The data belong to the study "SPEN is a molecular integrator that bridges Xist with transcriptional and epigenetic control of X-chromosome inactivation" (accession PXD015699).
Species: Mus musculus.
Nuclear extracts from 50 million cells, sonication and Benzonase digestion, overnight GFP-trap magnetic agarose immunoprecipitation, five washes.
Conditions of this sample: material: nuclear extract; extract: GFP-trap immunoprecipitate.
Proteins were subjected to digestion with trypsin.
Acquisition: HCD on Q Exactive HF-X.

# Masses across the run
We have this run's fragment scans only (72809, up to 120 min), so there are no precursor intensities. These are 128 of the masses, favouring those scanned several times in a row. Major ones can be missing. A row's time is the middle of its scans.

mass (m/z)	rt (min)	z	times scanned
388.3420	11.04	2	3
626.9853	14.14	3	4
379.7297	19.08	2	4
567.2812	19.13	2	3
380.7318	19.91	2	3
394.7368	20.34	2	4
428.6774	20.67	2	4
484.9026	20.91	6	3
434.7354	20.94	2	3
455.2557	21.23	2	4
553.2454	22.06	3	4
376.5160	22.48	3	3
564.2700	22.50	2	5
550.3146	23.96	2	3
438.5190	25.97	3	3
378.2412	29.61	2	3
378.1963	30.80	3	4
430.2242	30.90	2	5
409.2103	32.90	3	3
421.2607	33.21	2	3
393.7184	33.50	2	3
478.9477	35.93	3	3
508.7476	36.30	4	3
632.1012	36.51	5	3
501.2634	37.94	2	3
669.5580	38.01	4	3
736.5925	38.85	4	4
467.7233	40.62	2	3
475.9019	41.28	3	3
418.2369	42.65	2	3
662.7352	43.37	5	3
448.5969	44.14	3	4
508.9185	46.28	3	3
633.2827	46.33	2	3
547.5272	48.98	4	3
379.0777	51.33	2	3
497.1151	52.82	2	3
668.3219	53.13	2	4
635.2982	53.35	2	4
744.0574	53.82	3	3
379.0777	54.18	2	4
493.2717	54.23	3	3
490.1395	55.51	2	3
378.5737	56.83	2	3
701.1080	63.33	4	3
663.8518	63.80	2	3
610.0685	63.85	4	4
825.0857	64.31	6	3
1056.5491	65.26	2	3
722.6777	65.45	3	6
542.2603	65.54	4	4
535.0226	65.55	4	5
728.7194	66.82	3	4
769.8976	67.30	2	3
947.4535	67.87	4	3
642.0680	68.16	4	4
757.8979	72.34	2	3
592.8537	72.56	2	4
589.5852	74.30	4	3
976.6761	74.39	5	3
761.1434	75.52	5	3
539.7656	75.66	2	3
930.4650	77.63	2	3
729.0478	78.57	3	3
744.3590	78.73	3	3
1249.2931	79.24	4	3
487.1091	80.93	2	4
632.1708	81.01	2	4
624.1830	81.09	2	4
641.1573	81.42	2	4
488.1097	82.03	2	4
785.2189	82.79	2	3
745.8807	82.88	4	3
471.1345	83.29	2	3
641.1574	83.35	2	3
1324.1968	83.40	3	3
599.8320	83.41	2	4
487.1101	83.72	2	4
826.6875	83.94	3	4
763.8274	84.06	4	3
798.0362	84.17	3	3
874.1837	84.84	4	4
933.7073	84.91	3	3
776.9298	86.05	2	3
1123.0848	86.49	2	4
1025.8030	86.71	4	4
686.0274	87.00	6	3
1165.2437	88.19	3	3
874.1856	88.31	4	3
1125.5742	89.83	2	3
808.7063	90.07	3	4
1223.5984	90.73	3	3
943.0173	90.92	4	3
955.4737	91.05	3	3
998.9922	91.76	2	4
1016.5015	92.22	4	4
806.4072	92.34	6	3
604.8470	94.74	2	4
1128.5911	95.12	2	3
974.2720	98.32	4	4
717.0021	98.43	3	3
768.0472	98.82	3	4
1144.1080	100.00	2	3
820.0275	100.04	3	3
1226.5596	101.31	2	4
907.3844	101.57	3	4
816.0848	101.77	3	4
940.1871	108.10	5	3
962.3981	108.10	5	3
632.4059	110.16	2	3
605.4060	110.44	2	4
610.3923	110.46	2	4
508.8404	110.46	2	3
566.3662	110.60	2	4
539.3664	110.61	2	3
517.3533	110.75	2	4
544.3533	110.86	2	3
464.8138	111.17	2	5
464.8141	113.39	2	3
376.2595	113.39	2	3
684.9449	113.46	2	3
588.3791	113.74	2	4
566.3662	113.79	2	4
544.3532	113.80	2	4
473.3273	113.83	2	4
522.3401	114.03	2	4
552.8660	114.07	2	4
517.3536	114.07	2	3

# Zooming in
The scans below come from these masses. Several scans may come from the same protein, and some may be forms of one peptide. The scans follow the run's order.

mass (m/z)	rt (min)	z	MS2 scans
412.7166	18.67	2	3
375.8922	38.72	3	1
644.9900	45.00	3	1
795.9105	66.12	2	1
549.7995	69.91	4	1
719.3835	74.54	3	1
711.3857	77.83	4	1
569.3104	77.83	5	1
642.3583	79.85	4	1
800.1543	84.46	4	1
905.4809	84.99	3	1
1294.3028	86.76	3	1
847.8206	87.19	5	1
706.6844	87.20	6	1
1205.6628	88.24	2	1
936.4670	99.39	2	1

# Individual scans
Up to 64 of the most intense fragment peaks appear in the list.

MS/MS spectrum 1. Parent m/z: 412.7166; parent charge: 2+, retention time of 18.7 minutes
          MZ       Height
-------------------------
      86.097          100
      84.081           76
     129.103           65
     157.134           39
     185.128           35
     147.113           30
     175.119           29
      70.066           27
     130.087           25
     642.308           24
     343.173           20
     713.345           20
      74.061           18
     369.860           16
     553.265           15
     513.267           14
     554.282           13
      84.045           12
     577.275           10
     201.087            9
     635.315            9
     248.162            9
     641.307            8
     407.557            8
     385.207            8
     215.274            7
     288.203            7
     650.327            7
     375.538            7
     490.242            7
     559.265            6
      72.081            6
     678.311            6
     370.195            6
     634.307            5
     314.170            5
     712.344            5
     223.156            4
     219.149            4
Assignment: RADFSTK
P(correct): 0.95
Protein: DNA mismatch repair protein Msh2 (Msh2, P43247)
Assignments:
74.061  imm T
84.081  imm K-NH3
129.103  y1-H2O
130.087  y1-NH3
147.113  y1
248.162  y2
343.173  b3
490.242  b4
559.265  b5-H2O
577.275  b5

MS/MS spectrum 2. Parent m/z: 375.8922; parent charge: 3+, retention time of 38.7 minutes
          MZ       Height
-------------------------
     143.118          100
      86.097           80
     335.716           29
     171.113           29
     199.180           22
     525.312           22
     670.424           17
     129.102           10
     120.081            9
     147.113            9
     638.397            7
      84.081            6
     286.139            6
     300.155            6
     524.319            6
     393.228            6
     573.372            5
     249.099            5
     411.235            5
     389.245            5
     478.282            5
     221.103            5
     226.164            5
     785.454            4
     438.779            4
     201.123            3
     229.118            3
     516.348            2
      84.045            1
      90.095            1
Assignment: GLGLDPGKQIK
P(correct): 0.99
Protein: DNA mismatch repair protein Msh2 (Msh2, P43247)
Assignments:
84.045  imm Q-NH3
84.081  imm K-NH3
86.097  imm L/I
129.102  y1-H2O
143.118  a2
147.113  y1
171.113  b2
201.123  int LD-CO
229.118  int LD
286.139  int GLD
335.716  y6 2+
393.228  y7 2+
411.235  int PGKQ
478.282  y9 2+
516.348  y4
524.319  int PGKQI
573.372  y5
670.424  y6
785.454  y7

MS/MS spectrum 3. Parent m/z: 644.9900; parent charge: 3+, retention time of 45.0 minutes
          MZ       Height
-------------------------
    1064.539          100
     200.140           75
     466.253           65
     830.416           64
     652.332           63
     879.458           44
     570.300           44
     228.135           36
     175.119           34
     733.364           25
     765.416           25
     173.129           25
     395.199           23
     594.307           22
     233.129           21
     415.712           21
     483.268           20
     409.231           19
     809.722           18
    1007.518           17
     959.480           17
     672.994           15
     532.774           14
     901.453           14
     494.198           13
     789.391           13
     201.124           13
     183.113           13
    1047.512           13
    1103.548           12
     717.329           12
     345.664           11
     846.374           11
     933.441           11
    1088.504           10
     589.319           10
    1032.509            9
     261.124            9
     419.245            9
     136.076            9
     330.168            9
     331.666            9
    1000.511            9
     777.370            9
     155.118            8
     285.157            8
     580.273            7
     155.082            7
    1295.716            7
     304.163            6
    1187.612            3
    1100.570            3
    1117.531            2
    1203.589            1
Assignment: GSPDGSHPVVVAPYSGGPPR
P(correct): 0.90
Protein: Krueppel-like factor 4 (Klf4, Q60793)
Assignments:
136.076  imm Y
175.119  y1
415.712  y8 2+
483.268  y5
494.198  int PDGSH
570.300  y6
733.364  y7
830.416  y8
901.453  y9
933.441  b10
1032.509  b11
1103.548  b12
1295.716  y13
Looks chimeric with: SIELEHFEER [z=2] - b2 201.124, y2 304.163, b3 330.168, y4 580.273, y5 717.329, y6 846.374, y8 1088.504

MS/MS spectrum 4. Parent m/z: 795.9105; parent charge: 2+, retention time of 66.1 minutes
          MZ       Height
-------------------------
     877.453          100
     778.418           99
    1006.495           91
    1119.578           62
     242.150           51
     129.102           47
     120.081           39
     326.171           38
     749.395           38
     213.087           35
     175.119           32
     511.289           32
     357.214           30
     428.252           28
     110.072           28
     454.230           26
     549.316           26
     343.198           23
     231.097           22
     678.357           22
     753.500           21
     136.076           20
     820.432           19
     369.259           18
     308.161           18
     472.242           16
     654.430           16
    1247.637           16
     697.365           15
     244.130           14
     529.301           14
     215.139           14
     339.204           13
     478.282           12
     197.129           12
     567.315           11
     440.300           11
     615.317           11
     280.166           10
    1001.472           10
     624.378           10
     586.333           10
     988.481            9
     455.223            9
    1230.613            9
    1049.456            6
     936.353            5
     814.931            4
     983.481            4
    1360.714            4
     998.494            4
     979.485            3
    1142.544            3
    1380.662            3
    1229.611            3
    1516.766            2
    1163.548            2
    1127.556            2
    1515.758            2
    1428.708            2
Assignment: ETLQLEGAAEAGFVR
P(correct): 0.99
Protein: DNA mismatch repair protein Msh2 (Msh2, P43247)
Assignments:
120.081  imm F
175.119  y1
197.129  int TL-H2O
213.087  b2-H2O
215.139  int TL
231.097  b2
242.150  int LQ
326.171  b3-H2O
343.198  int TLQ
454.230  b4-H2O
472.242  b4
478.282  y4
549.316  y5
567.315  b5-H2O
615.317  y12-H2O 2+
678.357  y6
749.395  y7
820.432  y8
877.453  y9
988.481  y10-H2O
1006.495  y10
1119.578  y11
1230.613  y12-NH3
1247.637  y12
1360.714  y13

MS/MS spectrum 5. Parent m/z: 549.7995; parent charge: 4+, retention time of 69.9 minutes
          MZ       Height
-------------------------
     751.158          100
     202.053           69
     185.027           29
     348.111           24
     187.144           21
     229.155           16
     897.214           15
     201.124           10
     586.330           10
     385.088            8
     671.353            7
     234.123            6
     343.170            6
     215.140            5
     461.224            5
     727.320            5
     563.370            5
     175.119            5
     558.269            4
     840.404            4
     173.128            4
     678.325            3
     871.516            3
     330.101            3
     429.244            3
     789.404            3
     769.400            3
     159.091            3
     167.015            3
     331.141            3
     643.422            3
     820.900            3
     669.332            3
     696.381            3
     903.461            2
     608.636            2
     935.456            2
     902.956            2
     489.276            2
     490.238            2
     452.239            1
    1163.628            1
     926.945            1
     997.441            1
Assignment: RADFSTKDIYQDLNRLLK
P(correct): 0.90
Protein: DNA mismatch repair protein Msh2 (Msh2, P43247)
Assignments:
187.144  y3 2+
343.170  b3
461.224  b8 2+
490.238  b4
608.636  b15 3+
643.422  y5
678.325  b6
903.461  b15-H2O 2+

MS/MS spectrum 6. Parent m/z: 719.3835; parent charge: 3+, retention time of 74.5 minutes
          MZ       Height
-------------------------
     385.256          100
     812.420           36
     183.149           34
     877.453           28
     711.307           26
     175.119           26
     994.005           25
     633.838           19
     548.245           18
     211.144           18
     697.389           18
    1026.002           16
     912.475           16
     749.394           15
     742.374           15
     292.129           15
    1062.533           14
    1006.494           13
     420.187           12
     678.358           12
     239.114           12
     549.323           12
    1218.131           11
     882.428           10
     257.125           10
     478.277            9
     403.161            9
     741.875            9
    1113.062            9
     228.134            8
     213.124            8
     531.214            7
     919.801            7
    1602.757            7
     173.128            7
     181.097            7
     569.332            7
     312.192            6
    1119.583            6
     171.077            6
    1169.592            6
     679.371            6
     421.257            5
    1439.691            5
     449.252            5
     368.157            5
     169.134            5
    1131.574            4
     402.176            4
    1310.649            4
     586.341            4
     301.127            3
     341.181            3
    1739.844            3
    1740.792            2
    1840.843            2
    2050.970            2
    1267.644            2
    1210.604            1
Relative to scan 4, this peptide measures about 565.32 Da heavier. Shared peaks include that scan's y1, y4, y6, y7, y9, y10 and y11.
Assignment: (ac)-AVQPKETLQLEGAAEAGFVR
P(correct): 0.99
Protein: DNA mismatch repair protein Msh2 (Msh2, P43247)
Assignments:
175.119  y1
213.124  b2
341.181  b3
421.257  y3
478.277  y4
678.358  y6
749.394  y7
877.453  y9
1006.494  y10
1119.583  y11
Looks chimeric with: YQQQYLQPLPLTHYELVTDTFGHRAPDPLR [z=5] - b2 292.129, y3 385.256, b3 420.187, b4 548.245, b5 711.307

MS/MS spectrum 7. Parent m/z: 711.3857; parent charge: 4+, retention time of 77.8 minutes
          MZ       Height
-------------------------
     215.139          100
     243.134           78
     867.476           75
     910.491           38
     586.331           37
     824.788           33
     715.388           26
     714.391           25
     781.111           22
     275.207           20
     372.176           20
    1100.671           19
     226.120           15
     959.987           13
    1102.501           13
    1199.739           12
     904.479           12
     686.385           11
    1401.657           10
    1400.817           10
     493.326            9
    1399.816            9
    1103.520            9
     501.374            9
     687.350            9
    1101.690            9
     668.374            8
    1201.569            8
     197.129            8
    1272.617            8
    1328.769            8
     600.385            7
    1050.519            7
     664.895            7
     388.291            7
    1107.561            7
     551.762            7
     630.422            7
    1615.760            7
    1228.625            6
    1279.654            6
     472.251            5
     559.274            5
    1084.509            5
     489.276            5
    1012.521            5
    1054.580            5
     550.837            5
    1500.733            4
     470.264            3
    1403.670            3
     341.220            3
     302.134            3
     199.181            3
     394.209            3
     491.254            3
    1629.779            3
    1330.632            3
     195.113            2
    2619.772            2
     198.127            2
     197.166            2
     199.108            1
Assignment: LEEMVTRLDQEVAEVDKNIELLKK
P(correct): 0.99
Protein: Tumor susceptibility gene 101 protein (Tsg101, Q61187)
Assignments:
215.139  a2
243.134  b2
275.207  y2
372.176  b3
388.291  y3
470.264  int NIEL
493.326  y8 2+
501.374  y4
550.837  y9 2+
630.422  y5
664.895  y11 2+
867.476  y22 3+
910.491  y23 3+
1050.519  b18 2+
1100.671  y9
1199.739  y10
1328.769  y11
1399.816  y12
1400.817  y12 isotope

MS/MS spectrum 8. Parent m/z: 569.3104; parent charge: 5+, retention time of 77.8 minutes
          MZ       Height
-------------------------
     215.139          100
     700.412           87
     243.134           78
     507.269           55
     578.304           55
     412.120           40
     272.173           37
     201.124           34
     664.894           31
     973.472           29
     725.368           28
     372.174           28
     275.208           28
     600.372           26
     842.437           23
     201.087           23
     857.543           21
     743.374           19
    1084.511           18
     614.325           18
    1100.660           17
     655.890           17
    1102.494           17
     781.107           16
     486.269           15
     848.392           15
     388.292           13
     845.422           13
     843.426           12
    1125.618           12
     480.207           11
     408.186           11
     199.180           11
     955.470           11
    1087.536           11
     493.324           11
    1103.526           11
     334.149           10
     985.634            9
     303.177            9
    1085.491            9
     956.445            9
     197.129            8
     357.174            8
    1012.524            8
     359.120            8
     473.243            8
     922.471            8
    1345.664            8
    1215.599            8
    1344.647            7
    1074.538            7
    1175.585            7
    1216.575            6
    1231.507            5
The same neutral mass as scan 7, at another charge and at about the same time. The peaks in common include that scan's b2, b3, y2, y3, y8 2+, y9 and y11 2+.
Assignment: LEEMVTRLDQEVAEVDKNIELLKK
P(correct): 0.99
Protein: Tumor susceptibility gene 101 protein (Tsg101, Q61187)
Assignments:
201.087  int AE
201.124  int VT
215.139  a2
243.134  b2
275.208  y2
357.174  int LDQ
372.174  b3
388.292  y3
486.269  int TRLD
493.324  y8 2+
600.372  y10 2+
655.890  y11-H2O 2+
664.894  y11 2+
700.412  y12 2+
857.543  y7
985.634  y8
1087.536  b9
1100.660  y9
1215.599  b10
1344.647  b11

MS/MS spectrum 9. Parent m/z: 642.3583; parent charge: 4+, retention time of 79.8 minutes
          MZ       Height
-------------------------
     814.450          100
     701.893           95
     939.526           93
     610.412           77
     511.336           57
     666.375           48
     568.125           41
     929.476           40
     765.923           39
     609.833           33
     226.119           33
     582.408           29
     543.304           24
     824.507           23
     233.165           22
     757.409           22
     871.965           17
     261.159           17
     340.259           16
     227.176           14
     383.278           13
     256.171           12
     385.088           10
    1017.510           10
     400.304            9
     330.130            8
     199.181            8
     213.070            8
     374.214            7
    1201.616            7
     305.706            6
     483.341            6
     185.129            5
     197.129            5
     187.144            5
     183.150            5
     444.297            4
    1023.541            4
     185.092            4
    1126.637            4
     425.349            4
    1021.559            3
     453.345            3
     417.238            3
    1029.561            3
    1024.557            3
Assignment: RLLQVVDDPQALAIFLRDEQAR
P(correct): 0.99
Protein: Glutamate-rich WD repeat-containing protein 1 (Grwd1, Q810D6)
Assignments:
185.129  int AL
199.181  int LL-CO
226.119  int PQ
227.176  int LL
233.165  int IF-CO
256.171  b4 2+
261.159  int IF
305.706  b5 2+
330.130  int VDD
374.214  y3
383.278  b3
483.341  a4
511.336  b4
543.304  y14 3+
609.833  y10 2+
666.375  y11 2+
701.893  y12 2+
757.409  y13-NH3 2+
765.923  y13 2+
814.450  y14 2+
824.507  b7
871.965  y15 2+
929.476  y16 2+
939.526  b8
1017.510  y8-NH3

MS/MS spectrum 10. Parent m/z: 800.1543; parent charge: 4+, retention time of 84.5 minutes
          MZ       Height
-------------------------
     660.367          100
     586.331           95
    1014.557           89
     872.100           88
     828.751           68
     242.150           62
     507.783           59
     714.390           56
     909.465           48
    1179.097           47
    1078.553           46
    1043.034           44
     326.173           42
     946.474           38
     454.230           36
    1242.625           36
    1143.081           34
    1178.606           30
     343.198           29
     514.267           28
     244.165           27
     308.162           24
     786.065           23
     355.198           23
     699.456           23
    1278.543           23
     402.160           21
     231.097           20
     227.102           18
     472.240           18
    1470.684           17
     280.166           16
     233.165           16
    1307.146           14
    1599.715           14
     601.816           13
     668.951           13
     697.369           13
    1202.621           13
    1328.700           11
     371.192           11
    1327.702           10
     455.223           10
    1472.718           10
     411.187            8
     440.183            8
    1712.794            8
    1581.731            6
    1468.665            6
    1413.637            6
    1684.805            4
Assignment: ETLQLEGAAEAGFVRFFEGMPEKPSTTVR
P(correct): 0.90
Protein: DNA mismatch repair protein Msh2 (Msh2, P43247)
Assignments:
227.102  int PE
231.097  b2
242.150  int LQ
326.173  b3-H2O
343.198  int TLQ
355.198  int PEK
371.192  int QLE
454.230  b4-H2O
472.240  b4
507.783  y9 2+
601.816  y11 2+
660.367  y6
786.065  y21 3+
828.751  y23 3+
909.465  y25 3+
1014.557  y9
1043.034  y18 2+
1078.553  y19 2+
1143.081  y20 2+
1178.606  y21 2+
1202.621  y11
1242.625  y23 2+
1307.146  y24 2+

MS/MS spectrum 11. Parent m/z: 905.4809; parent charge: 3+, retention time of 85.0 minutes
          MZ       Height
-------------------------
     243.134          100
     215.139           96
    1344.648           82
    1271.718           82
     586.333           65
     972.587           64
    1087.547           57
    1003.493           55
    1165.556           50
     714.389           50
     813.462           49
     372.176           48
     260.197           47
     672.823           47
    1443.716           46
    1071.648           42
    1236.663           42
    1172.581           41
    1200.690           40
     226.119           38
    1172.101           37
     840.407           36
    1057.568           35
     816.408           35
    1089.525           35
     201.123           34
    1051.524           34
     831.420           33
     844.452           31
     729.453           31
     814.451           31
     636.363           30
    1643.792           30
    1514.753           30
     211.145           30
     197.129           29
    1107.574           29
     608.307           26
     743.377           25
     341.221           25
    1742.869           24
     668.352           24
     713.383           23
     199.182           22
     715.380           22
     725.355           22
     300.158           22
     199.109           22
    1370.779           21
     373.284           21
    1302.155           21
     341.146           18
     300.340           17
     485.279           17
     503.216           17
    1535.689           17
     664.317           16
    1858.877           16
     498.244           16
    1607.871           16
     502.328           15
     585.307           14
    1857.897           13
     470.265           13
Against scan 7, the neutral mass is about 128.09 Da lighter. The peaks in common include that scan's b2 and b3. Moved by the same mass: that scan's y3 to 260.197 (y2 here), y4 to 373.284 (y3 here), y5 to 502.328 (y4 here), y9 to 972.587 (y8 here), y10 to 1071.648 (y9 here).
Assignment: LEEMVTRLDQEVAEVDKNIELLK
P(correct): 0.99
Protein: Tumor susceptibility gene 101 protein (Tsg101, Q61187)
Assignments:
201.123  int VT
215.139  a2
243.134  b2
260.197  y2
300.158  int EVA
372.176  b3
373.284  y3
470.265  int NIEL
502.328  y4
503.216  b4
608.307  b10 2+
636.363  y11 2+
664.317  b11-NH3 2+
672.823  b11 2+
729.453  y6
814.451  y14 2+
972.587  y8
1071.648  y9
1087.547  b9
1200.690  y10
1236.663  y21 2+
1271.718  y11
1344.648  b11
1370.779  y12
1443.716  b12
1514.753  b13
1643.792  b14
1742.869  b15
1857.897  b16

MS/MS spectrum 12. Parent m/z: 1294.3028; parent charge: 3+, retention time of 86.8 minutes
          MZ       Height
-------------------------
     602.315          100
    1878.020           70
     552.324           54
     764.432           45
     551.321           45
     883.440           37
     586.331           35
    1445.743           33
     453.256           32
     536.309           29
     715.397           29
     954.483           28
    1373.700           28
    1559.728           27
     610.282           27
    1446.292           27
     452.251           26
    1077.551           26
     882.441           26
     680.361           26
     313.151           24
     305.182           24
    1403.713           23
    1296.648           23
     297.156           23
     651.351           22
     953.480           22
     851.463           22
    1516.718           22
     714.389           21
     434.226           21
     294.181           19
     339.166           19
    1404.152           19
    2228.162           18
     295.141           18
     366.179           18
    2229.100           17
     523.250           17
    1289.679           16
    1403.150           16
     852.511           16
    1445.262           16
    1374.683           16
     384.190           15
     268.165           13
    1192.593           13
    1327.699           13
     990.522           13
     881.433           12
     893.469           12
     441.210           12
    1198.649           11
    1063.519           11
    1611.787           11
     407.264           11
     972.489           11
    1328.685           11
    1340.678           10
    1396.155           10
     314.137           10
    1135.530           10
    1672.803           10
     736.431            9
Assignment: unassigned

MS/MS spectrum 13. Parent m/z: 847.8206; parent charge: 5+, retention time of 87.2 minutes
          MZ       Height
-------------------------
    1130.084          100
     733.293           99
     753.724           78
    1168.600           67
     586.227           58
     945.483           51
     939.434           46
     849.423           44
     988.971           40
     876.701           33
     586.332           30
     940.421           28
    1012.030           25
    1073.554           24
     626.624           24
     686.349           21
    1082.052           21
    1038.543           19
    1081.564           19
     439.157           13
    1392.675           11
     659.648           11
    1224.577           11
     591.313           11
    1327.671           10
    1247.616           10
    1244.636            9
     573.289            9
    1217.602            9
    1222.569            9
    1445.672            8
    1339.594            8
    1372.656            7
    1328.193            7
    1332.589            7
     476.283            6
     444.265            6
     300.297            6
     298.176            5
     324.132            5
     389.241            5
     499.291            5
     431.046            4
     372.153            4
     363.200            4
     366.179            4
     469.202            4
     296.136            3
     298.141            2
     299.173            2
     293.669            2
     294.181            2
Assignment: HGEDFFPTSNSLLHGTHVPSSEEIDRMVLDLEKQIEK
P(correct): 0.90
Protein: Pre-mRNA-splicing factor SYF2 (Syf2, Q9D198)
Assignments:
296.136  a3
324.132  b3
389.241  y3
439.157  b4
444.265  y7 2+
499.291  y4-H2O
586.227  b5
626.624  b17 3+
659.648  b18 3+
733.293  b6
753.724  y19 3+
939.434  b17 2+
988.971  b18 2+
1081.564  y18 2+
1130.084  y19 2+
1332.589  b12
1445.672  b13

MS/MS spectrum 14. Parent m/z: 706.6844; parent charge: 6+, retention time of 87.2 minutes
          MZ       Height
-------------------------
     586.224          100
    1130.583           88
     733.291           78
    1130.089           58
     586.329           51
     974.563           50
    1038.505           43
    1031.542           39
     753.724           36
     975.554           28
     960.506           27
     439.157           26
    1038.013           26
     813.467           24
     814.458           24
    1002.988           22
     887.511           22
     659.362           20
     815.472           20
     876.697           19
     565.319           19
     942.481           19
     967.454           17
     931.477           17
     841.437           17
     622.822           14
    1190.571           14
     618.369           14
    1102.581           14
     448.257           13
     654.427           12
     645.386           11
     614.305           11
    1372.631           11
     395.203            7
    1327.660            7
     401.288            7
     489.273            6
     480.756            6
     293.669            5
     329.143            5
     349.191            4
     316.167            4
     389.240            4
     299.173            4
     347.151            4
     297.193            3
The same neutral mass as scan 13, in a different charge state and at about the same time. Shared peaks include scan 13's b4, b5, b6, y3, y19 2+ and y19 3+.
Assignment: HGEDFFPTSNSLLHGTHVPSSEEIDRMVLDLEKQIEK
P(correct): 0.60
Protein: Pre-mRNA-splicing factor SYF2 (Syf2, Q9D198), if the peptide is right
Assignments:
389.240  y3
395.203  int GTHV
439.157  b4
586.224  b5
645.386  y5
733.291  b6
753.724  y19 3+
887.511  y7
1130.089  y19 2+
1130.583  y19 2+ isotope
Looks chimeric with: KFEAEILEAISSNSVVIIR [z=3] - y3 401.288, b8 960.506, y9 974.563, b9 1031.542

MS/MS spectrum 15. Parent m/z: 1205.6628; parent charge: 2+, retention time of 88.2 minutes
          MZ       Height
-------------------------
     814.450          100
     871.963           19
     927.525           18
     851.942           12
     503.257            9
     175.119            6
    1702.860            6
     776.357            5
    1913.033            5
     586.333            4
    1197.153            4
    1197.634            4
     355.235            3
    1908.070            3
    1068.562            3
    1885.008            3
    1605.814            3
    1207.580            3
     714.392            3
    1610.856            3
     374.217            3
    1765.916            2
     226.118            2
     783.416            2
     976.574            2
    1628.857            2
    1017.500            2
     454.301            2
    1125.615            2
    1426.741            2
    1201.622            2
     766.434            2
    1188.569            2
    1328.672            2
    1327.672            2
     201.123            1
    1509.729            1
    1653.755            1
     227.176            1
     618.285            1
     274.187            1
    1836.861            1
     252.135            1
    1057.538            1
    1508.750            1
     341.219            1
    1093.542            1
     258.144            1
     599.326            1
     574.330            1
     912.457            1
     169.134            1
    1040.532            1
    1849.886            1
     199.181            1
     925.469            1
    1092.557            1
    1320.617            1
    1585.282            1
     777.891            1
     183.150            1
Against scan 9, the neutral mass is about 156.09 Da lighter. Shared peaks include that scan's y3, y14 2+ and y15 2+. Moved by the same mass: that scan's b4 to 355.235 (b3 here), b8 to 783.416 (b7 here).
Assignment: LLQVVDDPQALAIFLRDEQAR
P(correct): 0.90
Protein: Glutamate-rich WD repeat-containing protein 1 (Grwd1, Q810D6)
Assignments:
175.119  y1
199.181  a2
226.118  int PQ
227.176  b2
341.219  int LQV
355.235  b3
374.217  y3
454.301  b4
503.257  y4
618.285  y5
783.416  b7
814.450  y14 2+
871.963  y15 2+
1017.500  y8-NH3
1197.153  precursor-NH3 2+
1201.622  y10-NH3
1610.856  y14-NH3
1908.070  b17

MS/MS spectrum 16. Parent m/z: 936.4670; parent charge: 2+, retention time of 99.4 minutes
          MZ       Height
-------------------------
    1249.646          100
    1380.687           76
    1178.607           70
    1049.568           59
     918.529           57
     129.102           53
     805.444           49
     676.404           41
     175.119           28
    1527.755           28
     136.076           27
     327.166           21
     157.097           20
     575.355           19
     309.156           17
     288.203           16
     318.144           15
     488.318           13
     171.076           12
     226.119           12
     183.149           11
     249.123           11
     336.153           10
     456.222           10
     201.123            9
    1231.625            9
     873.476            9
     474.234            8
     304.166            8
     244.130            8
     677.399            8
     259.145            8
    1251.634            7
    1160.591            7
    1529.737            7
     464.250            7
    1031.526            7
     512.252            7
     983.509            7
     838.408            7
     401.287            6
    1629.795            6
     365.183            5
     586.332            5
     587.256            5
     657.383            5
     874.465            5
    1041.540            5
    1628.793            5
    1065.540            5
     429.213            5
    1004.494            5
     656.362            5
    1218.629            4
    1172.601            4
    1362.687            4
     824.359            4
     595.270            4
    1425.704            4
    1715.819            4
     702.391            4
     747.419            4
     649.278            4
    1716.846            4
Assignment: GVSTFMAEM(ox)LETASILR
P(correct): 0.99
Protein: DNA mismatch repair protein Msh2 (Msh2, P43247)
Assignments:
129.102  a2
157.097  b2
175.119  y1
201.123  int SI
226.119  b3-H2O
244.130  b3
249.123  int TF
288.203  y2
318.144  int STF-H2O
327.166  b4-H2O
336.153  int STF
401.287  y3
474.234  b5-H2O
488.318  y4
1049.568  y9
1160.591  y10-H2O
1178.607  y10
1231.625  y11-H2O
1249.646  y11
1362.687  y12-H2O
1380.687  y12
1527.755  y13
1628.793  y14
1629.795  y14 isotope
1715.819  y15

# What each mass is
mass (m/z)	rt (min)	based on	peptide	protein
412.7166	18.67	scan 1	RADFSTK	Msh2
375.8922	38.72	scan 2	GLGLDPGKQIK	Msh2
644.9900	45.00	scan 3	GSPDGSHPVVVAPYSGGPPR	Klf4
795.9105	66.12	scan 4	ETLQLEGAAEAGFVR	Msh2
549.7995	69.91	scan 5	RADFSTKDIYQDLNRLLK	Msh2
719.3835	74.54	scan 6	(ac)-AVQPKETLQLEGAAEAGFVR	Msh2
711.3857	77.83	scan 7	LEEMVTRLDQEVAEVDKNIELLKK	Tsg101
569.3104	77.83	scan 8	LEEMVTRLDQEVAEVDKNIELLKK	Tsg101
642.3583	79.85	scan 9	RLLQVVDDPQALAIFLRDEQAR	Grwd1
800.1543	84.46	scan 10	ETLQLEGAAEAGFVRFFEGMPEKPSTTVR	Msh2
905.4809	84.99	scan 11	LEEMVTRLDQEVAEVDKNIELLK	Tsg101
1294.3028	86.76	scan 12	no label	-
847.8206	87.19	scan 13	HGEDFFPTSNSLLHGTHVPSSEEIDRMVLDLEKQIEK	Syf2
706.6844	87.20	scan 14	HGEDFFPTSNSLLHGTHVPSSEEIDRMVLDLEKQIEK (uncertain)	Syf2, if the peptide is right
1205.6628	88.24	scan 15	LLQVVDDPQALAIFLRDEQAR	Grwd1
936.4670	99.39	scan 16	GVSTFMAEM(ox)LETASILR	Msh2

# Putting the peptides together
- Scans 1, 2, 4, 5, 6, 10 and 16: 7 peptides of DNA mismatch repair protein Msh2 (Msh2, P43247). These scans cover residues 2-35, 229-246, 502-512 and 721-737 of its 935 residues.
- Scans 7, 8 and 11: 2 peptides of Tumor susceptibility gene 101 protein (Tsg101, Q61187). These scans cover residues 271-294 of its 391 residues.
- Scans 9 and 15: 2 peptides of Glutamate-rich WD repeat-containing protein 1 (Grwd1, Q810D6). These scans cover residues 182-203 of its 446 residues.